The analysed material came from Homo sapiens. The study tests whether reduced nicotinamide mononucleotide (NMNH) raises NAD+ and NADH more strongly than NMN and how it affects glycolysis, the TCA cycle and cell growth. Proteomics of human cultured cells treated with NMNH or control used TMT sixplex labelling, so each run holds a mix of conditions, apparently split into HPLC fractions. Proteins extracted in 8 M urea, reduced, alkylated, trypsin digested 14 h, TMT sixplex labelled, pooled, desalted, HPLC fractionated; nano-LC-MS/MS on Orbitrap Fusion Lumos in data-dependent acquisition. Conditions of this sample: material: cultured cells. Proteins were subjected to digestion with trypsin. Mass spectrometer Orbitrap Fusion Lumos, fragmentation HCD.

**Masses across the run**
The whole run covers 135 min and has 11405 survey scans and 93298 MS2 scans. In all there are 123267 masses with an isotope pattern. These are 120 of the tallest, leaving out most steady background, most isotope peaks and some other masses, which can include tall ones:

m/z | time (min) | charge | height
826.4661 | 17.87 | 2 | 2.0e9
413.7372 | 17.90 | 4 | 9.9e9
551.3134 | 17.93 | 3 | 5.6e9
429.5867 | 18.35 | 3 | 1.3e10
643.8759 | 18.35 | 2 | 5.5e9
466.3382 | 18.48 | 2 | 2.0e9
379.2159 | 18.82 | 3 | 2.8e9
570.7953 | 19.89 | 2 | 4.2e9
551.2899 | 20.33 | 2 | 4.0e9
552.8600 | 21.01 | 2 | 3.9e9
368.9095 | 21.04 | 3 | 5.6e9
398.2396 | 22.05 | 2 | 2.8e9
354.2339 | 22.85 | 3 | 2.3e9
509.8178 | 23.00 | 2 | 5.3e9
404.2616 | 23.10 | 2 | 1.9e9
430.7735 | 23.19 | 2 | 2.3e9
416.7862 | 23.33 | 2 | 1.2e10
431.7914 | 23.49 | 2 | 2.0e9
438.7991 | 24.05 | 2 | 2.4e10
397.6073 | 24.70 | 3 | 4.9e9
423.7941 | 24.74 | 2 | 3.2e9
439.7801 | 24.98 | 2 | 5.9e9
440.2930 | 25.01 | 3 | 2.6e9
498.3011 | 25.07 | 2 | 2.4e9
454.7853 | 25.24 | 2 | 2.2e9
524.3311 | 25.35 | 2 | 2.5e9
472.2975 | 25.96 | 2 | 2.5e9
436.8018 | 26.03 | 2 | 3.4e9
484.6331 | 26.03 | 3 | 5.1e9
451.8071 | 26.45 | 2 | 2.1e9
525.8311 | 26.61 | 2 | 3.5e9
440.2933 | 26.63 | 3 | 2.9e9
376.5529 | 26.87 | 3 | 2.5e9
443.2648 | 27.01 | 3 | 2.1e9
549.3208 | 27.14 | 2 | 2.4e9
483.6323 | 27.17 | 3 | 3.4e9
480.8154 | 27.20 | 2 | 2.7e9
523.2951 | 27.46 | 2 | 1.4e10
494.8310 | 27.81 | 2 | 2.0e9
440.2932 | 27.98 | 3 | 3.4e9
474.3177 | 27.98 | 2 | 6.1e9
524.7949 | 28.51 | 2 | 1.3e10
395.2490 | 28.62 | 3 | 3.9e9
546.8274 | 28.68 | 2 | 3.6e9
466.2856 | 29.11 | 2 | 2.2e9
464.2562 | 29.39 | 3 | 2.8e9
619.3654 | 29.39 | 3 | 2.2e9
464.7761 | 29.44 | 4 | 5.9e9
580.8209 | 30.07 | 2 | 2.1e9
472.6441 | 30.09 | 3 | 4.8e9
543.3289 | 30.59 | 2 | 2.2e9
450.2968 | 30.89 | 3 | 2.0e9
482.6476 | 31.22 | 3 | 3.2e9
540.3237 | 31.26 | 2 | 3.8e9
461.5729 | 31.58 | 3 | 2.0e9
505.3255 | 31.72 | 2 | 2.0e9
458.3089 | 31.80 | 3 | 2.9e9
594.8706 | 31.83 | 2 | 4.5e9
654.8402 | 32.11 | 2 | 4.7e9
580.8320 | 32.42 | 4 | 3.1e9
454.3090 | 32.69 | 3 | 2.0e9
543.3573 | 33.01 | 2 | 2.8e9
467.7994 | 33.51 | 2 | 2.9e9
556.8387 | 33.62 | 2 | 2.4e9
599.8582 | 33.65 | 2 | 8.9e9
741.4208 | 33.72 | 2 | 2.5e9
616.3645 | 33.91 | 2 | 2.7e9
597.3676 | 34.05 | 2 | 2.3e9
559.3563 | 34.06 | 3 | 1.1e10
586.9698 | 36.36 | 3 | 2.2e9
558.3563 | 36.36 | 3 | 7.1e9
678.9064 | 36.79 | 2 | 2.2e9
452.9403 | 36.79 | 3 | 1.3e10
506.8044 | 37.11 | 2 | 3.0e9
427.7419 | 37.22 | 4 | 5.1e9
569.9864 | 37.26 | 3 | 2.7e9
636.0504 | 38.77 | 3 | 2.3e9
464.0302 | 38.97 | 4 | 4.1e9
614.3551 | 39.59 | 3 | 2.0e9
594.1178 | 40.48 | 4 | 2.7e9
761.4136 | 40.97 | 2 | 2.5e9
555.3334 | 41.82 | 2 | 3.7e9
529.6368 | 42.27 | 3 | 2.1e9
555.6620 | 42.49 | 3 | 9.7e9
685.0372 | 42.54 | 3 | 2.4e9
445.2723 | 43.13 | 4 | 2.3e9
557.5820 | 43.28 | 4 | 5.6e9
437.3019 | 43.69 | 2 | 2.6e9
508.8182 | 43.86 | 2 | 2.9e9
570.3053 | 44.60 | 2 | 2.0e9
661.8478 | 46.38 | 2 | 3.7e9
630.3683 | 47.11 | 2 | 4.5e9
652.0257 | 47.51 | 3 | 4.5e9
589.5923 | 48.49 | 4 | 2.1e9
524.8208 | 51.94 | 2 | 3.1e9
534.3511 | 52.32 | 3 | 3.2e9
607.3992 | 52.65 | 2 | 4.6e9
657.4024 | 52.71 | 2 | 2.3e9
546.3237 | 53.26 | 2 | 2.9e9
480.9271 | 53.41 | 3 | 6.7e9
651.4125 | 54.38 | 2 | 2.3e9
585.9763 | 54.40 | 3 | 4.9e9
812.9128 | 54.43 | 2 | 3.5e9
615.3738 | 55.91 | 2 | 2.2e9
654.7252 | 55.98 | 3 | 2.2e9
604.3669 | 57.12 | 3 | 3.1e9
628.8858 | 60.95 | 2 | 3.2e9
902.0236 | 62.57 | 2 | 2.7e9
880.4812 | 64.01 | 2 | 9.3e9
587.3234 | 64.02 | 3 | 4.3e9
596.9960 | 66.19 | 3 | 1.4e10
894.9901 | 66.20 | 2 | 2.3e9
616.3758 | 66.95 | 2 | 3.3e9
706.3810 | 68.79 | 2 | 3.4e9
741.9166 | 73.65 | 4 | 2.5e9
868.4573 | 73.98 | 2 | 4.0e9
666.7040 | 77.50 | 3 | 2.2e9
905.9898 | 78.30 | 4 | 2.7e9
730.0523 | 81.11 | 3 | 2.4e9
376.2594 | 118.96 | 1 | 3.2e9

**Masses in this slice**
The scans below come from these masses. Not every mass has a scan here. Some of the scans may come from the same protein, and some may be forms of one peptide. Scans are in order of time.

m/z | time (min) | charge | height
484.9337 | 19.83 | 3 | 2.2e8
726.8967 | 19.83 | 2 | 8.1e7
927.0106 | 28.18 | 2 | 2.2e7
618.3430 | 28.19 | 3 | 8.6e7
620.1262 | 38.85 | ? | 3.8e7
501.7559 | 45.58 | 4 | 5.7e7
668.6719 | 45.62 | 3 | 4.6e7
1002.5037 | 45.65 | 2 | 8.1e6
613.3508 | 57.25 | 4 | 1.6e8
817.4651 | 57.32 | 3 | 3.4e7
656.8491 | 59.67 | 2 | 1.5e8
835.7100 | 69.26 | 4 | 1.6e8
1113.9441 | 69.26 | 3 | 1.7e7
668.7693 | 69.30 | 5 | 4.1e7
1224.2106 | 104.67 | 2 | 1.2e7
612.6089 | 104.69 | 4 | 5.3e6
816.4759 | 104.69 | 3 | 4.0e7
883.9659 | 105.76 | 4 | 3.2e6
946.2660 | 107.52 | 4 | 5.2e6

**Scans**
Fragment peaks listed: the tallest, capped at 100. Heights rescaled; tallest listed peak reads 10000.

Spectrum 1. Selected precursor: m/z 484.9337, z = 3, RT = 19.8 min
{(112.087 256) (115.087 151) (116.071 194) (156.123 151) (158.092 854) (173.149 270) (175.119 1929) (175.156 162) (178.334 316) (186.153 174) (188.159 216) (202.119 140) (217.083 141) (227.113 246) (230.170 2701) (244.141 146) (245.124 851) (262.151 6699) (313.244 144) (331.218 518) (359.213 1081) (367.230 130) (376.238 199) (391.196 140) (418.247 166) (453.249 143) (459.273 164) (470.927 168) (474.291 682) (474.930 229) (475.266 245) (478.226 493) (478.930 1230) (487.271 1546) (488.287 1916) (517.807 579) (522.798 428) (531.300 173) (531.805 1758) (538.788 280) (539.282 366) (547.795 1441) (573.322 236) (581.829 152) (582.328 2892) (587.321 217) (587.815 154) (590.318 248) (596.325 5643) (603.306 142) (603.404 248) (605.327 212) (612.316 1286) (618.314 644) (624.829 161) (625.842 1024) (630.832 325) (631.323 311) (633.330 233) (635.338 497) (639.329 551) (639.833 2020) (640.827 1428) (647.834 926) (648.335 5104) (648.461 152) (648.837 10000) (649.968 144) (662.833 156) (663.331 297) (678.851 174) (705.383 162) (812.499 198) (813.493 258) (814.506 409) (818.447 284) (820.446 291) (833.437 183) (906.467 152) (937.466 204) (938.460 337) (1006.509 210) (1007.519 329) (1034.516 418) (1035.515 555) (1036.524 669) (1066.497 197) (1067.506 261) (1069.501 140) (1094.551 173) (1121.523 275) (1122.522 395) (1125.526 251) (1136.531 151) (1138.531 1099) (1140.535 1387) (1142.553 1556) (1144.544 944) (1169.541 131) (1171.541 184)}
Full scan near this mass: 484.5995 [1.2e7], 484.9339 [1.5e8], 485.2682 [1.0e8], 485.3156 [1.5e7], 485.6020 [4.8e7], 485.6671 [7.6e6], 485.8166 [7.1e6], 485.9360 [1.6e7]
Peptide matches:
- (tmt)-EQMK(tmt)SESR, 99%
Interpreted peaks: 112.087 = imm R-NH3, 158.092 = y(1)-NH3, 175.119 = y(1), 217.083 = internal SE, 230.170 = tag ion, 244.141 = y(2)-H2O, 245.124 = y(2)-NH3, 262.151 = y(2), 331.218 = a(1), 359.213 = b(1), 391.196 = y(3), 418.247 = y(5)²⁺, 459.273 = a(2), 478.226 = y(4), 478.930 = p-H2O³⁺, 487.271 = b(2), 488.287 = b(4)²⁺, 522.798 = b(5)-H2O²⁺, 531.805 = b(5)²⁺, 538.788 = y(7)-H2O²⁺, 539.282 = y(7)-NH3²⁺, 547.795 = y(7)²⁺, 587.321 = b(6)-H2O²⁺, 587.815 = b(6)-NH3²⁺, 590.318 = a(3), 596.325 = b(6)²⁺, 618.314 = b(3), 630.832 = b(7)-H2O²⁺, 631.323 = b(7)-NH3²⁺, 705.383 = internal MK(tmt)SE

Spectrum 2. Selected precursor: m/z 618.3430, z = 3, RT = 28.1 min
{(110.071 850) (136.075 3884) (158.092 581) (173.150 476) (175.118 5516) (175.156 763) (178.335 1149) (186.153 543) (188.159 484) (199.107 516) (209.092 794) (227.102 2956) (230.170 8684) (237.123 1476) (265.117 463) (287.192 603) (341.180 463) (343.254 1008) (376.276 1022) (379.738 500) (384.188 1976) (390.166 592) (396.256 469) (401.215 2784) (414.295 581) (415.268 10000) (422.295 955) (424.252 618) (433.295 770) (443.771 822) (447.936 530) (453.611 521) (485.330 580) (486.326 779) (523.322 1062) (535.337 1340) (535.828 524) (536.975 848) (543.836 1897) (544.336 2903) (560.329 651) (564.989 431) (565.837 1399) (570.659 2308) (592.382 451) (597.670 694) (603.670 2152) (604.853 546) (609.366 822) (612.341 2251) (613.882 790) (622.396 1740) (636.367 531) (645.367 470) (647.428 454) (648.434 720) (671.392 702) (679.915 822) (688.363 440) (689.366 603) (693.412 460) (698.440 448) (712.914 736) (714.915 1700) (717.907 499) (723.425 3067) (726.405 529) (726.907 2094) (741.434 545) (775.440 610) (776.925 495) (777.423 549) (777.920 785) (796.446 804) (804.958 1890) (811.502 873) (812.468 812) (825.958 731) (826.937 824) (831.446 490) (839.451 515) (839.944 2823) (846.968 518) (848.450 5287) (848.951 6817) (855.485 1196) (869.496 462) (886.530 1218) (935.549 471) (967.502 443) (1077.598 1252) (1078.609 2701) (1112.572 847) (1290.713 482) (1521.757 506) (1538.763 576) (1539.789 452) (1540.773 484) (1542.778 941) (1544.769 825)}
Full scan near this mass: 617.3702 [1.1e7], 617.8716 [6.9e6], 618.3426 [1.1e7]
Peptide matches:
- (ac)-TTYSDK(tmt)GAK(tmt)PER, 99%
Interpreted peaks: 136.075 = imm Y, 158.092 = y(1)-NH3, 175.118 = y(1), 227.102 = b(2)-H2O, 230.170 = tag ion, 379.738 = y(4)²⁺, 384.188 = y(3)-NH3, 390.166 = b(3)-H2O, 401.215 = y(3), 443.771 = y(6)²⁺, 486.326 = internal K(tmt)GA, 536.975 = y(10)³⁺, 570.659 = y(11)³⁺, 612.341 = p-H2O³⁺, 613.882 = y(7)-NH3²⁺, 622.396 = y(7)²⁺, 671.392 = y(8)-NH3²⁺, 679.915 = y(8)²⁺, 714.915 = y(9)-NH3²⁺, 717.907 = b(9)-H2O²⁺, 723.425 = y(9)²⁺, 726.907 = b(9)²⁺, 741.434 = y(4)-NH3, 775.440 = b(10)²⁺, 796.446 = y(10)-NH3²⁺, 804.958 = y(10)²⁺, 811.502 = y(5)-H2O, 812.468 = y(5)-NH3, 831.446 = b(11)-NH3²⁺, 839.944 = b(11)²⁺, 846.968 = y(11)-NH3²⁺, 855.485 = y(11)²⁺, 869.496 = y(6)-NH3, 886.530 = y(6), 967.502 = b(6)

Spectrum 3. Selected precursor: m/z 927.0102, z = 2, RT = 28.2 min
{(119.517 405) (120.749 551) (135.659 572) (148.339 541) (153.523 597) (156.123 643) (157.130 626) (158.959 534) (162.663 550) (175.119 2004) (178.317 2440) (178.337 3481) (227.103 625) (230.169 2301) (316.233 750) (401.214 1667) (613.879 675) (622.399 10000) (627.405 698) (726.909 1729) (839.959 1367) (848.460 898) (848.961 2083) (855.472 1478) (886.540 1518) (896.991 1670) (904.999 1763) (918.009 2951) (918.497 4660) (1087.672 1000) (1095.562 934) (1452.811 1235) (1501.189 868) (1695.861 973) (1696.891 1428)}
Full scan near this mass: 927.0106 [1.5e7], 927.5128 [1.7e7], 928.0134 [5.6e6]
The same neutral mass as scan 2, in a different charge state and at about the same time. The peaks in common include scan 2's b(9)²⁺, b(11)²⁺, y(1), y(3), y(6), y(7)²⁺ and y(11)²⁺.
Peptide matches:
- (ac)-TTYSDK(tmt)GAK(tmt)PER, 98%
Interpreted peaks: 175.119 = y(1), 227.103 = b(2)-H2O, 230.169 = tag ion, 401.214 = y(3), 613.879 = y(7)-NH3²⁺, 622.399 = y(7)²⁺, 726.909 = b(9)²⁺, 839.959 = b(11)²⁺, 855.472 = y(11)²⁺, 886.540 = y(6), 918.009 = p-H2O²⁺, 918.497 = p-NH3²⁺, 1095.562 = b(8), 1452.811 = b(9)

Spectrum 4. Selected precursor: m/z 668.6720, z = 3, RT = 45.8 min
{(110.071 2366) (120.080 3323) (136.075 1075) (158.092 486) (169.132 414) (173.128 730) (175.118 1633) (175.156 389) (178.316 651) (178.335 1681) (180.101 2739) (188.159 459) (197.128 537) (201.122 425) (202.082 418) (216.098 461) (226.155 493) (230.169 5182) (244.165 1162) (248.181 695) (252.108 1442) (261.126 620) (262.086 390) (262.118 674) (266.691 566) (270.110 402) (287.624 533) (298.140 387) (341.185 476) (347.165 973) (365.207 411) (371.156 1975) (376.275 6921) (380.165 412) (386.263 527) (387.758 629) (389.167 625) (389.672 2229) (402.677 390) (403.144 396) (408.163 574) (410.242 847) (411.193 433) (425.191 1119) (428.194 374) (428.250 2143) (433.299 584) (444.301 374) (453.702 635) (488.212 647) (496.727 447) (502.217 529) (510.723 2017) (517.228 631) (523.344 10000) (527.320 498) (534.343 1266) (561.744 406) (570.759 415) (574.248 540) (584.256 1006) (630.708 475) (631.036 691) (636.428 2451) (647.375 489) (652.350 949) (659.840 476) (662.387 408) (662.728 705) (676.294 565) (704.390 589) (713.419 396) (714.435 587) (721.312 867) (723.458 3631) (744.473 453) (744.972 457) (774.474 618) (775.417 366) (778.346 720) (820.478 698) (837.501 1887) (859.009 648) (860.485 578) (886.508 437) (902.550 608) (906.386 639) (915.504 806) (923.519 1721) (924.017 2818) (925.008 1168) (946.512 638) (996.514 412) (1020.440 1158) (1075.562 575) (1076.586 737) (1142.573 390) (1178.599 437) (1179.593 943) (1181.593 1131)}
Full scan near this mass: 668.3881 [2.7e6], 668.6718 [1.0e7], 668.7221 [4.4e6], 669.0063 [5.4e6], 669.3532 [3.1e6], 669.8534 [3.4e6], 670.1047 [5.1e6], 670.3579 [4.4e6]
Peptide matches:
- HNHQGFGAGNFNSLFK(tmt), 99%
Interpreted peaks: 110.071 = imm H, 120.080 = imm F, 173.128 = internal SL-CO, 201.122 = internal SL, 202.082 = internal NS, 230.169 = tag ion, 252.108 = b(2), 262.118 = internal NF, 287.624 = b(5)²⁺, 371.156 = b(3)-H2O, 376.275 = y(1), 380.165 = internal NHQ, 389.167 = b(3), 389.672 = b(7)²⁺, 425.191 = b(8)²⁺, 453.702 = b(9)²⁺, 510.723 = b(10)²⁺, 517.228 = b(4), 523.344 = y(2), 574.248 = b(5), 584.256 = b(11)²⁺, 636.428 = y(3), 721.312 = b(6), 723.458 = y(4), 820.478 = y(5)-NH3, 837.501 = y(5), 1020.440 = b(10)

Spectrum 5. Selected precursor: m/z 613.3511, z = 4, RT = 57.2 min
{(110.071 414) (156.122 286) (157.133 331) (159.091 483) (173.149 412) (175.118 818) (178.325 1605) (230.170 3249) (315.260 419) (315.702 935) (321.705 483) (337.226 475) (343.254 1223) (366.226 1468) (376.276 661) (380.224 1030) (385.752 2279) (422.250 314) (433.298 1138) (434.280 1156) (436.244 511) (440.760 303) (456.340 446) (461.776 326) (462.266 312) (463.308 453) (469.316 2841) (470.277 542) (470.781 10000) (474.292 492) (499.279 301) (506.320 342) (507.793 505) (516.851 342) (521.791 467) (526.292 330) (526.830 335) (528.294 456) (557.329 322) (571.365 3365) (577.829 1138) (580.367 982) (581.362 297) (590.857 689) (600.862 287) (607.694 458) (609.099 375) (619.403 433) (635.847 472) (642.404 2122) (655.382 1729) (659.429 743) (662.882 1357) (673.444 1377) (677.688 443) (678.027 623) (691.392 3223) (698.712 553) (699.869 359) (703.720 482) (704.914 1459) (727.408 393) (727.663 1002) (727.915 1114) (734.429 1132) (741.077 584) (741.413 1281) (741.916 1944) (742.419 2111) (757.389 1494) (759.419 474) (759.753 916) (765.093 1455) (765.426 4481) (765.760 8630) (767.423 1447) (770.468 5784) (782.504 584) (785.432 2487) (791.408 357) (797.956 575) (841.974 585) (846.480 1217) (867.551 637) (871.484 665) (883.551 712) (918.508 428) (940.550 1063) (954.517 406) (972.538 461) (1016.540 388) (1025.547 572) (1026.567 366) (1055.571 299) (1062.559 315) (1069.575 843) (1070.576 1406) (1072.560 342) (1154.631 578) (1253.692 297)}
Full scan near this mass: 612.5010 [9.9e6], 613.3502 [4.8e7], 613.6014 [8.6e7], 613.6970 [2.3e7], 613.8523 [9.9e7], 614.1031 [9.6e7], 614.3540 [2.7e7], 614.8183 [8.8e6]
Peptide matches:
- (tmt)-IMREPWVEQDK(tmt)FGK(tmt), 99%
Interpreted peaks: 159.091 = imm W, 230.170 = tag ion, 315.260 = a(1), 315.702 = b(3)²⁺, 343.254 = b(1), 376.276 = y(1), 380.224 = b(4)²⁺, 433.298 = y(2), 469.316 = y(4)²⁺, 470.277 = y(8)³⁺, 474.292 = b(2), 521.791 = b(6)²⁺, 526.830 = y(5)²⁺, 580.367 = y(3), 590.857 = y(6)²⁺, 609.099 = p-NH3⁴⁺, 635.847 = b(8)²⁺, 655.382 = y(7)²⁺, 699.869 = b(9)²⁺, 704.914 = y(8)²⁺, 742.419 = b(4)-NH3, 757.389 = b(10)²⁺, 797.956 = y(9)²⁺, 846.480 = y(10)²⁺, 1025.547 = b(6)-NH3

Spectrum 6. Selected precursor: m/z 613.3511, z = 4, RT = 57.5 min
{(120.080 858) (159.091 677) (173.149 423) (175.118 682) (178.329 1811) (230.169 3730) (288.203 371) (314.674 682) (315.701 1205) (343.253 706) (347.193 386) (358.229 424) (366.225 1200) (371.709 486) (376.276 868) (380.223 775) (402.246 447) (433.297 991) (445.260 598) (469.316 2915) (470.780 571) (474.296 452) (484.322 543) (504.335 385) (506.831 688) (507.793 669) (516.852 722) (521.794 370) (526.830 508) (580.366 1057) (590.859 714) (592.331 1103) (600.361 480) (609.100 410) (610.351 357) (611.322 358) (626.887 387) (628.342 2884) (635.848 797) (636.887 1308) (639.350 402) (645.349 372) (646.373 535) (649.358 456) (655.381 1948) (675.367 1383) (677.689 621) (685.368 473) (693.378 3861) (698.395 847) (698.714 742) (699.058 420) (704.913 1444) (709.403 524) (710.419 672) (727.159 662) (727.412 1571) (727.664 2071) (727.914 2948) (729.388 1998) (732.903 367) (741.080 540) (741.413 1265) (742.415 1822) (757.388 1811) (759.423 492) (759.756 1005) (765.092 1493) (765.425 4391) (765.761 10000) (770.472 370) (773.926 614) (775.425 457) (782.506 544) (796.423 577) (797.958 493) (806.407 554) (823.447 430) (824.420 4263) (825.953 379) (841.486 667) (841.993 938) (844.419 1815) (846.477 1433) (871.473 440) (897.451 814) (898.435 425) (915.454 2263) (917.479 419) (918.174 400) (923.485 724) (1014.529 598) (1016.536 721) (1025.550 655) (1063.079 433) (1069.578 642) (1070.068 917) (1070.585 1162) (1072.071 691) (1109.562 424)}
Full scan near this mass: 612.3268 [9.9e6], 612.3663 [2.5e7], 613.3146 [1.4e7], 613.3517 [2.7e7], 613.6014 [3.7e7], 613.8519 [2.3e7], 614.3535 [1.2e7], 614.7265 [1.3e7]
The same precursor as scan 5 and at about the same time. Recurring here: that scan's y(3), y(4)²⁺, y(5)²⁺, y(6)²⁺, y(7)²⁺, y(8)²⁺, y(9)²⁺ and y(10)²⁺.
Peptide matches:
- (tmt)-IMREPWVEQDK(tmt)FGK(tmt), 99%
Interpreted peaks: 120.080 = imm F, 159.091 = imm W, 230.169 = tag ion, 315.701 = b(3)²⁺, 343.253 = b(1), 371.709 = b(4)-NH3²⁺, 376.276 = y(1), 380.223 = b(4)²⁺, 433.297 = y(2), 469.316 = y(4)²⁺, 474.296 = b(2), 521.794 = b(6)²⁺, 526.830 = y(5)²⁺, 580.366 = y(3), 590.859 = y(6)²⁺, 609.100 = p-NH3⁴⁺, 635.848 = b(8)²⁺, 646.373 = y(7)-H2O²⁺, 655.381 = y(7)²⁺, 704.913 = y(8)²⁺, 742.415 = b(4)-NH3, 757.388 = b(10)²⁺, 797.958 = y(9)²⁺, 846.477 = y(10)²⁺, 1025.550 = b(6)-NH3
Likely also present: (tmt)-QSFTMVADTPENLR, charge 3, m/z 613.31; its peaks: 175.118 = y(1), 288.203 = y(2), 402.246 = y(3), 445.260 = b(2), 592.331 = b(3), 628.342 = y(5), 693.378 = b(4), 729.388 = y(6), 824.420 = b(5), 844.419 = y(7), 915.454 = y(8), 923.485 = b(6), 1014.529 = y(9)

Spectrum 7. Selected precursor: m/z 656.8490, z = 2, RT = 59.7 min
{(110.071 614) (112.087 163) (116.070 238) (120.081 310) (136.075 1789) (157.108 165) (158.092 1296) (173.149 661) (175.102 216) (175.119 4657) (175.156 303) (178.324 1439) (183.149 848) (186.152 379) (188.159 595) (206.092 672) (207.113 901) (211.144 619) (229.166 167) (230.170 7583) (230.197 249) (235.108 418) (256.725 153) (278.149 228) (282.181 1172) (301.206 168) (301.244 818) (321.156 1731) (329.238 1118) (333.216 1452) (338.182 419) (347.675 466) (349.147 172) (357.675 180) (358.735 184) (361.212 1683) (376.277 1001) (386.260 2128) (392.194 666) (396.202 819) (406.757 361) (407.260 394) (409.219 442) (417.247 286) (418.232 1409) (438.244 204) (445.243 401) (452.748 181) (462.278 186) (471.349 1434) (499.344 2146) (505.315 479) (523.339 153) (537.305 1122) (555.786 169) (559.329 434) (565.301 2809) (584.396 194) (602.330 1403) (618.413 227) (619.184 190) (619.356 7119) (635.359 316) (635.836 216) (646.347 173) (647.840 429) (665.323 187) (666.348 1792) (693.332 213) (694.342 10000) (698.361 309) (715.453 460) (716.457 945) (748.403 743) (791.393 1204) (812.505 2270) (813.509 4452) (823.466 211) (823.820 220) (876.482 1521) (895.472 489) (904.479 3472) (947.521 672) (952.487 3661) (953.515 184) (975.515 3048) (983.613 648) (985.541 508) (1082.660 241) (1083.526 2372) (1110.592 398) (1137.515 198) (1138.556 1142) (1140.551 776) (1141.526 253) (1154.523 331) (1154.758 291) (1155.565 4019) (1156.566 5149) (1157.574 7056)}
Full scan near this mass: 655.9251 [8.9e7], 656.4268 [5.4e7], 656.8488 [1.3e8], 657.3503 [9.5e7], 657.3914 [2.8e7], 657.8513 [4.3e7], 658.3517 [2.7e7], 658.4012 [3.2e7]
Peptide matches:
- (tmt)-MGFEPLAYR, 99%
Interpreted peaks: 112.087 = imm R-NH3, 120.081 = imm F, 136.075 = imm Y, 157.108 = y(1)-H2O, 158.092 = y(1)-NH3, 175.119 = y(1), 183.149 = internal PL-CO, 207.113 = internal AY-CO, 211.144 = internal PL, 230.170 = tag ion, 235.108 = internal AY, 282.181 = internal PLA, 321.156 = y(2)-NH3, 333.216 = a(1), 338.182 = y(2), 361.212 = b(1), 392.194 = y(3)-NH3, 409.219 = y(3), 418.232 = b(2), 445.243 = internal PLAY, 537.305 = a(3), 565.301 = b(3), 602.330 = y(5)-NH3, 619.356 = y(5), 647.840 = p-H2O²⁺, 666.348 = a(4), 694.342 = b(4), 748.403 = y(6), 791.393 = b(5), 876.482 = a(6), 895.472 = y(7), 904.479 = b(6), 947.521 = a(7), 952.487 = y(8), 975.515 = b(7)

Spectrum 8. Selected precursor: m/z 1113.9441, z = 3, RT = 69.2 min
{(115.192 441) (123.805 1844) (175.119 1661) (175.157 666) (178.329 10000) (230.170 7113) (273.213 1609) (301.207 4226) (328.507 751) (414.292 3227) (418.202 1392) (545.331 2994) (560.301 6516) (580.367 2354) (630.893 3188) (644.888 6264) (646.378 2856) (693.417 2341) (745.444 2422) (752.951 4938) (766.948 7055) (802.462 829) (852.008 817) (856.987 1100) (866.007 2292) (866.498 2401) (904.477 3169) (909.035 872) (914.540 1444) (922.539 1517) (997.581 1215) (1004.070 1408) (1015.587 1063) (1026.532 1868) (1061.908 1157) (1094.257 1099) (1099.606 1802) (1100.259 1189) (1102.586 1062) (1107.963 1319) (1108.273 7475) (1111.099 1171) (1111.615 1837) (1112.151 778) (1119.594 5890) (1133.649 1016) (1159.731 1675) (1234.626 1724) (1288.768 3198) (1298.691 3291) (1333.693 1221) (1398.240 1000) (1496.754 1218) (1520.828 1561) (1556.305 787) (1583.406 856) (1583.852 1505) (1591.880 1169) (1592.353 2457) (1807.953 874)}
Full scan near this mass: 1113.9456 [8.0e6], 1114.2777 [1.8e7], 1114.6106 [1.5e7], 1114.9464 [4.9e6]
Peptide matches:
- (tmt)-ALMTVGK(tmt)EPFPTIYVDSQK(tmt)ENER, 99%
Interpreted peaks: 175.119 = y(1), 230.170 = tag ion, 273.213 = a(1), 301.207 = b(1), 414.292 = b(2), 418.202 = y(3), 545.331 = b(3), 560.301 = y(7)²⁺, 580.367 = b(7)²⁺, 644.888 = b(8)²⁺, 646.378 = b(4), 693.417 = b(9)²⁺, 745.444 = b(5), 766.948 = b(10)²⁺, 802.462 = b(6), 856.987 = b(12)-H2O²⁺, 866.007 = b(12)²⁺, 904.477 = y(13)²⁺, 922.539 = b(13)²⁺, 1004.070 = b(14)²⁺, 1026.532 = y(15)²⁺, 1108.273 = p-NH3³⁺, 1119.594 = y(7), 1159.731 = b(7), 1234.626 = y(8), 1288.768 = b(8), 1333.693 = y(9), 1398.240 = y(20)²⁺, 1496.754 = y(10), 1807.953 = y(13)

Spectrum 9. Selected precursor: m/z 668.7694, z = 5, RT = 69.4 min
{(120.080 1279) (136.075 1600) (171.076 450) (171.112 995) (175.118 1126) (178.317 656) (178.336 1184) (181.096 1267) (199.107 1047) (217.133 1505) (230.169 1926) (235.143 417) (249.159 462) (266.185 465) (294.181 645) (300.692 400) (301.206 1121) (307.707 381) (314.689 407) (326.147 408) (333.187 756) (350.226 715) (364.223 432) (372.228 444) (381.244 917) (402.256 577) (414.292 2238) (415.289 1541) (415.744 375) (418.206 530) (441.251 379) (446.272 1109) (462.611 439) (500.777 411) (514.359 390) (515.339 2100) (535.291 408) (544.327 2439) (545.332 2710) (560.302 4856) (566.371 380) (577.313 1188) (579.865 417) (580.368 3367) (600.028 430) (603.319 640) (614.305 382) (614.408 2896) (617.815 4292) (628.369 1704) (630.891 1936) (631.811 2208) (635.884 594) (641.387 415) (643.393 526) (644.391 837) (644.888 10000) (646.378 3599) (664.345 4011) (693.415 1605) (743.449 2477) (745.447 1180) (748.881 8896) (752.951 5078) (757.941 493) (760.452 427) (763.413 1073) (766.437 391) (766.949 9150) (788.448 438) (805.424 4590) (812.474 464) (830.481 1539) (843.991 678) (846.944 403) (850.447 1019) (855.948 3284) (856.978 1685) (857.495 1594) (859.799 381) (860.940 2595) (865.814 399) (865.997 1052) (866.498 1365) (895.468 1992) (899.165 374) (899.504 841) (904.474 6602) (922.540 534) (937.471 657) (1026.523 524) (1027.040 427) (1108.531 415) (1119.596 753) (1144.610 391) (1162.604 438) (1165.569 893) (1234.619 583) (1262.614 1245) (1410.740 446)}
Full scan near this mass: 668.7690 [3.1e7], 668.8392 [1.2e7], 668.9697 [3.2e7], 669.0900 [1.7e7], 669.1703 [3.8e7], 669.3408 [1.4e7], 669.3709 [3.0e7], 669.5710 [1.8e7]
The same neutral mass as scan 8, at another charge and at about the same time. The peaks in common include that scan's b(12)²⁺, b(13)²⁺, y(1), y(3), y(7), y(7)²⁺, y(8) and y(13)²⁺.
Peptide matches:
- (tmt)-ALMTVGK(tmt)EPFPTIYVDSQK(tmt)ENER, 99%
Interpreted peaks: 120.080 = imm F, 136.075 = imm Y, 171.112 = internal PT-CO, 175.118 = y(1), 181.096 = internal PT-H2O, 199.107 = internal PT, 230.169 = tag ion, 301.206 = b(1), 414.292 = b(2), 415.289 = internal GK(tmt), 418.206 = y(3), 514.359 = internal VGK(tmt), 544.327 = internal GK(tmt)E, 545.332 = b(3), 560.302 = y(7)²⁺, 580.368 = b(7)²⁺, 603.319 = y(13)³⁺, 617.815 = y(8)²⁺, 628.369 = b(4)-H2O, 635.884 = b(8)-H2O²⁺, 644.888 = b(8)²⁺, 646.378 = b(4), 693.415 = b(9)²⁺, 745.447 = b(5), 748.881 = y(10)²⁺, 757.941 = b(10)-H2O²⁺, 766.949 = b(10)²⁺, 805.424 = y(11)²⁺, 846.944 = y(12)-H2O²⁺, 855.948 = y(12)²⁺, 865.997 = b(12)²⁺, 866.498 = b(12)²⁺+i, 895.468 = y(13)-H2O²⁺, 904.474 = y(13)²⁺, 922.540 = b(13)²⁺, 1119.596 = y(7), 1234.619 = y(8)

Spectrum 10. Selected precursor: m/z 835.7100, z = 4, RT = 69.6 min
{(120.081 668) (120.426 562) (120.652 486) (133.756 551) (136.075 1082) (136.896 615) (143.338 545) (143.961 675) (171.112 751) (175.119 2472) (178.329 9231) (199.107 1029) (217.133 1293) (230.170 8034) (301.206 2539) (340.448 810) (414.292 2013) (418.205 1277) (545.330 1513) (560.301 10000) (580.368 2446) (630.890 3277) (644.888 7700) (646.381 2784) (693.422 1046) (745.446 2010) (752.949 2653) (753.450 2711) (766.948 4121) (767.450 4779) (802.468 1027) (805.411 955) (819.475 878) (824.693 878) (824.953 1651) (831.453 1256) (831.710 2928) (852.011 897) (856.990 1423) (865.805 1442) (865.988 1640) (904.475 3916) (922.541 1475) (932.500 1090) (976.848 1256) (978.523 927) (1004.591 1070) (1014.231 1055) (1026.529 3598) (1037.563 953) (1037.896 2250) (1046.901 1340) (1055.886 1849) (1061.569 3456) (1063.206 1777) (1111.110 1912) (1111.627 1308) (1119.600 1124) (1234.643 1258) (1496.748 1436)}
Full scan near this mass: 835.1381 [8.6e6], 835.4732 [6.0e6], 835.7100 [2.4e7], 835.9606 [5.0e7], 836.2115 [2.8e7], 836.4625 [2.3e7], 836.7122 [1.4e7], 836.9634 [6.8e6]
Same neutral mass as scan 9, at another charge and at about the same time. Recurring here: scan 9's b(13)²⁺, y(1), y(3), y(7), y(7)²⁺, y(8), y(11)²⁺ and y(13)²⁺.
Peptide matches:
- (tmt)-ALMTVGK(tmt)EPFPTIYVDSQK(tmt)ENER, 99%
Interpreted peaks: 120.081 = imm F, 136.075 = imm Y, 171.112 = internal PT-CO, 175.119 = y(1), 199.107 = internal PT, 230.170 = tag ion, 301.206 = b(1), 414.292 = b(2), 418.205 = y(3), 545.330 = b(3), 560.301 = y(7)²⁺, 580.368 = b(7)²⁺, 644.888 = b(8)²⁺, 646.381 = b(4), 693.422 = b(9)²⁺, 745.446 = b(5), 766.948 = b(10)²⁺, 767.450 = b(10)²⁺+i, 802.468 = b(6), 805.411 = y(11)²⁺, 831.453 = p-NH3⁴⁺, 831.710 = p-NH3⁴⁺+i, 856.990 = b(12)-H2O²⁺, 865.805 = y(18)³⁺, 865.988 = b(12)²⁺, 904.475 = y(13)²⁺, 922.541 = b(13)²⁺, 932.500 = y(20)³⁺, 1026.529 = y(15)²⁺, 1111.110 = b(16)²⁺, 1119.600 = y(7), 1234.643 = y(8), 1496.748 = y(10)

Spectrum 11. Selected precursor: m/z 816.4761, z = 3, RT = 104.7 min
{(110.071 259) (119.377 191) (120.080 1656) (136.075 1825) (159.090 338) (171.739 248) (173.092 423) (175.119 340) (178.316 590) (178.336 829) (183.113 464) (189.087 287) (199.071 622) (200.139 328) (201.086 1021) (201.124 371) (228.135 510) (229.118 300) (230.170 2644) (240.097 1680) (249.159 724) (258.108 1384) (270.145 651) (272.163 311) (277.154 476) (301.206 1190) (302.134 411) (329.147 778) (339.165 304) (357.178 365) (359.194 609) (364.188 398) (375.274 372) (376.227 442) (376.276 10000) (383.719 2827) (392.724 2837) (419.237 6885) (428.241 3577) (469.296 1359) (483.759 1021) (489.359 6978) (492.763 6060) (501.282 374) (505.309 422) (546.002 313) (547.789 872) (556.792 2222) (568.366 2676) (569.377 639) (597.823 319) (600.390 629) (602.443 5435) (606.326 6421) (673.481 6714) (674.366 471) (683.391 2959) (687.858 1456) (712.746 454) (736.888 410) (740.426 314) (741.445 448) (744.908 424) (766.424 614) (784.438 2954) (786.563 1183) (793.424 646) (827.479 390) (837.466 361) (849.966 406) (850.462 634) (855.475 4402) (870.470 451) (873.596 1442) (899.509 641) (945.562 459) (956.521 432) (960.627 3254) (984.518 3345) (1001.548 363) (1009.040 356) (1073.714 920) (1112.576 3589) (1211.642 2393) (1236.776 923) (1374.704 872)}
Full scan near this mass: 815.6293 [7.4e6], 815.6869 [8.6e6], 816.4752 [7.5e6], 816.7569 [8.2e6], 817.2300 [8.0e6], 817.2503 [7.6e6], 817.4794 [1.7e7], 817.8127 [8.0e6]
Peptide matches:
- (tmt)-APAVDTAEQVYISSLALLK(tmt), 99%
Interpreted peaks: 136.075 = imm Y, 173.092 = internal TA, 183.113 = internal IS-H2O, 200.139 = internal QV-CO, 201.086 = internal AE, 201.124 = internal IS, 228.135 = internal QV, 230.170 = tag ion, 240.097 = internal EQ-H2O, 249.159 = internal YI-CO, 258.108 = internal EQ, 277.154 = internal YI, 301.206 = b(1), 302.134 = internal TAE, 329.147 = internal AEQ, 339.165 = internal EQV-H2O, 357.178 = internal EQV, 359.194 = internal SSLA, 364.188 = internal YIS, 376.276 = y(1), 469.296 = b(3), 489.359 = y(2), 568.366 = b(4), 602.443 = y(3), 673.481 = y(4), 683.391 = b(5), 766.424 = b(6)-H2O, 784.438 = b(6), 786.563 = y(5), 827.479 = a(7), 837.466 = b(7)-H2O, 855.475 = b(7), 873.596 = y(6), 956.521 = a(8), 960.627 = y(7), 984.518 = b(8), 1073.714 = y(8), 1112.576 = b(9), 1211.642 = b(10), 1236.776 = y(9), 1374.704 = b(11)

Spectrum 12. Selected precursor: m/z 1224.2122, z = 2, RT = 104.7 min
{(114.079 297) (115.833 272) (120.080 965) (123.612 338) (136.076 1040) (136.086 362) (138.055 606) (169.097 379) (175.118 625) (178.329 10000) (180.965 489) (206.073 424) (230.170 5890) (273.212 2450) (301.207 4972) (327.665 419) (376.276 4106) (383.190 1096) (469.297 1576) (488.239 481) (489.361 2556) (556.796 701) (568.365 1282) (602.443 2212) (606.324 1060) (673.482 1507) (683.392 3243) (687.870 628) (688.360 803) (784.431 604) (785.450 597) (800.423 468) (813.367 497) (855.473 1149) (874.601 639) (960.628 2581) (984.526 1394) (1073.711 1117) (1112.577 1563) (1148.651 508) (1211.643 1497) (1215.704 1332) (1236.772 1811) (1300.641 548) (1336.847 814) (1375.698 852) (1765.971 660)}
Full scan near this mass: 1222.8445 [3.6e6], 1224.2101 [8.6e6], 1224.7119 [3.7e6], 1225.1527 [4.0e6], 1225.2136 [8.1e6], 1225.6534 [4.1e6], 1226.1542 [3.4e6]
The same neutral mass as scan 11, in a different charge state and at about the same time. Recurring here: scan 11's b(10), y(1), y(2), y(3), y(4), y(7), y(8) and y(9).
Peptide matches:
- (tmt)-APAVDTAEQVYISSLALLK(tmt), 99%
Interpreted peaks: 136.076 = imm Y, 169.097 = internal PA, 230.170 = tag ion, 273.212 = a(1), 301.207 = b(1), 376.276 = y(1), 383.190 = internal PAVD, 469.297 = b(3), 489.361 = y(2), 568.365 = b(4), 602.443 = y(3), 673.482 = y(4), 683.392 = b(5), 855.473 = b(7), 960.628 = y(7), 984.526 = b(8), 1073.711 = y(8), 1112.577 = b(9), 1211.643 = b(10), 1215.704 = p-NH3²⁺, 1236.772 = y(9)

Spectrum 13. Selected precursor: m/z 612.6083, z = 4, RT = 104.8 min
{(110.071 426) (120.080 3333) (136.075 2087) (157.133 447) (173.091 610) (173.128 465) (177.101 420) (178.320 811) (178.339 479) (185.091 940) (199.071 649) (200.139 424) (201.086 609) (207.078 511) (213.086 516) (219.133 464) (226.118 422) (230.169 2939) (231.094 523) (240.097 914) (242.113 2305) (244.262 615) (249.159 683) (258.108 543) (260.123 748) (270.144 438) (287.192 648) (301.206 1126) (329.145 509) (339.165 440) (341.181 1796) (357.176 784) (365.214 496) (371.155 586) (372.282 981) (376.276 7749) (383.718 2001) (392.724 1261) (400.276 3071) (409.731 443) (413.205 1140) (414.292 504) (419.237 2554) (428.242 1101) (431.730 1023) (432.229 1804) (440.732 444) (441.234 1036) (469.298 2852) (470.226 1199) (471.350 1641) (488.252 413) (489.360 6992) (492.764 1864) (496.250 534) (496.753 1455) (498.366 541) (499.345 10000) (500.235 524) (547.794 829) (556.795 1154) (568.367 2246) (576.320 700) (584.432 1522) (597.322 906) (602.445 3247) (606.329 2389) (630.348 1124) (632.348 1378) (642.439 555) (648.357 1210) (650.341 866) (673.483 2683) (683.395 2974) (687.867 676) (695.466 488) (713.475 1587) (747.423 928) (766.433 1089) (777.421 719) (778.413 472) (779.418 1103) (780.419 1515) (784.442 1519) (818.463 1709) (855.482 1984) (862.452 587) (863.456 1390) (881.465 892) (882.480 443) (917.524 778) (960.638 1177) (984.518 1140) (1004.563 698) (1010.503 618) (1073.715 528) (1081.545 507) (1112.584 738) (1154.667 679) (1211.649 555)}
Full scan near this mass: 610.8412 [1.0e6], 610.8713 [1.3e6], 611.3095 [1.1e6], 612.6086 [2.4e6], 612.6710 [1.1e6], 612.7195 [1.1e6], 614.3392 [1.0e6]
The same neutral mass as scan 11, in a different charge state and at about the same time. The peaks in common include that scan's b(9), b(10), y(1), y(2), y(3), y(4), y(7) and y(8).
Peptide matches:
- (tmt)-APAVDTAEQVYISSLALLK(tmt), 99%
Interpreted peaks: 136.075 = imm Y, 230.169 = tag ion, 301.206 = b(1), 329.145 = internal AEQ, 339.165 = internal EQV-H2O, 357.176 = internal EQV, 376.276 = y(1), 469.298 = b(3), 471.350 = y(2)-H2O, 489.360 = y(2), 568.367 = b(4), 584.432 = y(3)-H2O, 602.445 = y(3), 673.483 = y(4), 683.395 = b(5), 766.433 = b(6)-H2O, 784.442 = b(6), 855.482 = b(7), 960.638 = y(7), 984.518 = b(8), 1073.715 = y(8), 1112.584 = b(9), 1211.649 = b(10)

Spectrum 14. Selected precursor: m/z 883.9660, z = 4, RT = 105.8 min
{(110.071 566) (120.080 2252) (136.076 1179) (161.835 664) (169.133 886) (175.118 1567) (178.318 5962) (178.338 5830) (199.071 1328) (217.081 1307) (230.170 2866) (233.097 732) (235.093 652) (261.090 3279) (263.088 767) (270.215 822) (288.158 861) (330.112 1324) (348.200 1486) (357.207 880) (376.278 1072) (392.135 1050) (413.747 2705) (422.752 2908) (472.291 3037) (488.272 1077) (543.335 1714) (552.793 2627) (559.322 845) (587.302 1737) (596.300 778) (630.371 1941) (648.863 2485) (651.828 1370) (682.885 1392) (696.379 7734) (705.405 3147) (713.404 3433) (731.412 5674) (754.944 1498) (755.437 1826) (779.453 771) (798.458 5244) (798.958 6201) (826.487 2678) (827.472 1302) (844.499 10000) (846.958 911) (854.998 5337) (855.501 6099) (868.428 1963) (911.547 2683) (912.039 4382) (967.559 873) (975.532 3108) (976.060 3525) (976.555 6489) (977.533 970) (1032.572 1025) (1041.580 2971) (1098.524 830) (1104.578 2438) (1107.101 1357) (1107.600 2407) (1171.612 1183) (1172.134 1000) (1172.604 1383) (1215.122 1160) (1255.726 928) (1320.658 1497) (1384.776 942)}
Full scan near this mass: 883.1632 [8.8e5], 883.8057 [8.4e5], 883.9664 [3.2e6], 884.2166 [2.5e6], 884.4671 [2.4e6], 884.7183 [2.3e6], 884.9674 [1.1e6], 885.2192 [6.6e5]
Peptide matches:
- (tmt)-EIASTLMESEMMEILSVLAK(tmt)GDHSPVTR, 99%
Interpreted peaks: 110.071 = imm H, 175.118 = y(1), 199.071 = internal ES-H2O, 217.081 = internal ES, 230.170 = tag ion, 233.097 = internal ME-CO, 235.093 = internal MM-CO, 261.090 = internal ME, 263.088 = internal MM, 472.291 = b(2), 543.335 = b(3), 559.322 = y(5), 630.371 = b(4), 648.863 = y(10)²⁺, 696.379 = y(6), 705.405 = y(11)²⁺, 713.404 = b(5)-H2O, 731.412 = b(5), 754.944 = y(12)²⁺, 798.458 = y(13)²⁺, 798.958 = y(13)²⁺+i, 826.487 = b(6)-H2O, 844.499 = b(6), 854.998 = y(14)²⁺, 855.501 = y(14)²⁺+i, 868.428 = y(8), 911.547 = y(15)²⁺, 967.559 = y(16)-NH3²⁺, 975.532 = b(7), 976.060 = y(16)²⁺, 976.555 = y(16)²⁺+i, 1032.572 = y(17)-H2O²⁺, 1041.580 = y(17)²⁺, 1104.578 = b(8), 1107.101 = y(18)²⁺, 1107.600 = y(18)²⁺+i, 1171.612 = y(19)²⁺, 1215.122 = y(20)²⁺, 1320.658 = b(10)

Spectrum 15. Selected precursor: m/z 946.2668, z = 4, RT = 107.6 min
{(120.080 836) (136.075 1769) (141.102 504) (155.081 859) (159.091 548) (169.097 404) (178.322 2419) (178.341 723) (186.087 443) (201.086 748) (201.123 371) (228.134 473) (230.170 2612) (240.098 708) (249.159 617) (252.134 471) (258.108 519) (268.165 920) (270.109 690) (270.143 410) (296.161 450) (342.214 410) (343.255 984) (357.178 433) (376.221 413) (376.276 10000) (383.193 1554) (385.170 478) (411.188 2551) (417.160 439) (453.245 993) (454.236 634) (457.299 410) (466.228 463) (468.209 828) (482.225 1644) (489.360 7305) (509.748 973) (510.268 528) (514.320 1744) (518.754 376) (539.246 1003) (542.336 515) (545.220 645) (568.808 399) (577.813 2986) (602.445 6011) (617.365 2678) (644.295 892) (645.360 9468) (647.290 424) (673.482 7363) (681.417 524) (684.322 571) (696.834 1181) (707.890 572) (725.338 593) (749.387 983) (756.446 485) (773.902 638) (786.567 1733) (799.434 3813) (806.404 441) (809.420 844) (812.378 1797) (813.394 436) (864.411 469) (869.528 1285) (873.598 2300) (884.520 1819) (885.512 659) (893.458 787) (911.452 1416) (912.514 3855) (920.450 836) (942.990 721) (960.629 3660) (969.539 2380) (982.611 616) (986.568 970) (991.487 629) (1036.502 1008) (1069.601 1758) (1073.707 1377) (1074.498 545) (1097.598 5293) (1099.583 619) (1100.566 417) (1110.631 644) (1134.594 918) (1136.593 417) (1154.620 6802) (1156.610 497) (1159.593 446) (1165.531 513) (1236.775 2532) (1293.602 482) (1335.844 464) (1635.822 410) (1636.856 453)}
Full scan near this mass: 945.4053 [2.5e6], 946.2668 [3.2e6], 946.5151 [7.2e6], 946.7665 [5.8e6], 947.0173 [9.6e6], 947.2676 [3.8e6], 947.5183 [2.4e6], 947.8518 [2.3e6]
Compared with scan 12, this peptide measures about 1334.63 Da heavier. The peaks in common include scan 12's y(1), y(2), y(3), y(4), y(7), y(8) and y(9).
Peptide matches:
- (tmt)-LGGGMPGLGQGPPTDAPAVDTAEQVYISSLALLK(tmt), 99%
Interpreted peaks: 136.075 = imm Y, 141.102 = internal AP-CO, 155.081 = internal PG, 169.097 = internal AP, 186.087 = internal GQ, 201.086 = internal AE, 201.123 = internal IS, 228.134 = internal QV, 230.170 = tag ion, 240.098 = internal EQ-H2O, 252.134 = internal GPP, 258.108 = internal EQ, 268.165 = internal PGL, 296.161 = internal PPT, 343.255 = b(1), 357.178 = internal EQV, 376.221 = internal VYI, 376.276 = y(1), 383.193 = internal PAVD, 385.170 = internal PTDA, 411.188 = internal PPTD, 417.160 = internal DTAE, 453.245 = internal PGLGQ, 457.299 = b(3), 482.225 = internal PPTDA, 489.360 = y(2), 510.268 = internal PGLGQG, 514.320 = b(4), 602.445 = y(3), 617.365 = a(5), 645.360 = b(5), 673.482 = y(4), 786.567 = y(5), 799.434 = b(7), 873.598 = y(6), 884.520 = a(8), 912.514 = b(8), 960.629 = y(7), 969.539 = b(9), 1069.601 = a(10), 1073.707 = y(8), 1097.598 = b(10), 1154.620 = b(11), 1236.775 = y(9), 1335.844 = y(10)

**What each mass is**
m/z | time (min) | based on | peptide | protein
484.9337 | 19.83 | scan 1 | (tmt)-EQMK(tmt)SESR | NARS1
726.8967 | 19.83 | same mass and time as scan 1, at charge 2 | (tmt)-EQMK(tmt)SESR | NARS1
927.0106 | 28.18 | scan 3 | (ac)-TTYSDK(tmt)GAK(tmt)PER | HPD
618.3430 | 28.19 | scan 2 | (ac)-TTYSDK(tmt)GAK(tmt)PER | HPD
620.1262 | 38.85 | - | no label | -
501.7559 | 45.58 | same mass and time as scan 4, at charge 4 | HNHQGFGAGNFNSLFK(tmt) | HPD
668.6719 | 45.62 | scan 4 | HNHQGFGAGNFNSLFK(tmt) | HPD
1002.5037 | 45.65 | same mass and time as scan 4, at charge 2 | HNHQGFGAGNFNSLFK(tmt) | HPD
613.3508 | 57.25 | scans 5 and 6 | (tmt)-IMREPWVEQDK(tmt)FGK(tmt) | HPD
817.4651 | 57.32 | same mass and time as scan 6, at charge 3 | (tmt)-IMREPWVEQDK(tmt)FGK(tmt) | HPD
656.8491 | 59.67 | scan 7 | (tmt)-MGFEPLAYR | HPD
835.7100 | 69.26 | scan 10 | (tmt)-ALMTVGK(tmt)EPFPTIYVDSQK(tmt)ENER | NARS1
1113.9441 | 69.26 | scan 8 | (tmt)-ALMTVGK(tmt)EPFPTIYVDSQK(tmt)ENER | NARS1
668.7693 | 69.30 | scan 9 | (tmt)-ALMTVGK(tmt)EPFPTIYVDSQK(tmt)ENER | NARS1
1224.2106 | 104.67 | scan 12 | (tmt)-APAVDTAEQVYISSLALLK(tmt) | PSMD14
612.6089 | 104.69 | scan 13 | (tmt)-APAVDTAEQVYISSLALLK(tmt) | PSMD14
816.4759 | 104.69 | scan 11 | (tmt)-APAVDTAEQVYISSLALLK(tmt) | PSMD14
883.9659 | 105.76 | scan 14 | (tmt)-EIASTLMESEMMEILSVLAK(tmt)GDHSPVTR | UNC45A
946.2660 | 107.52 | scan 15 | (tmt)-LGGGMPGLGQGPPTDAPAVDTAEQVYISSLALLK(tmt) | PSMD14

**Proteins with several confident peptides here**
- Scans 1, 8, 9 and 10: 2 peptides of Asparagine--tRNA ligase, cytoplasmic (NARS1, O43776). These scans cover residues 32-54 and 73-80 of its 548 residues.
- Scans 2, 3, 4, 5, 6 and 7: 4 peptides of 4-hydroxyphenylpyruvate dioxygenase (HPD, P32754). These scans cover residues 2-13, 40-48, 117-130 and 354-369 of its 393 residues.
- Scans 11, 12, 13 and 15: 2 peptides of 26S proteasome non-ATPase regulatory subunit 14 (PSMD14, O00487). These scans cover residues 7-40 of its 310 residues.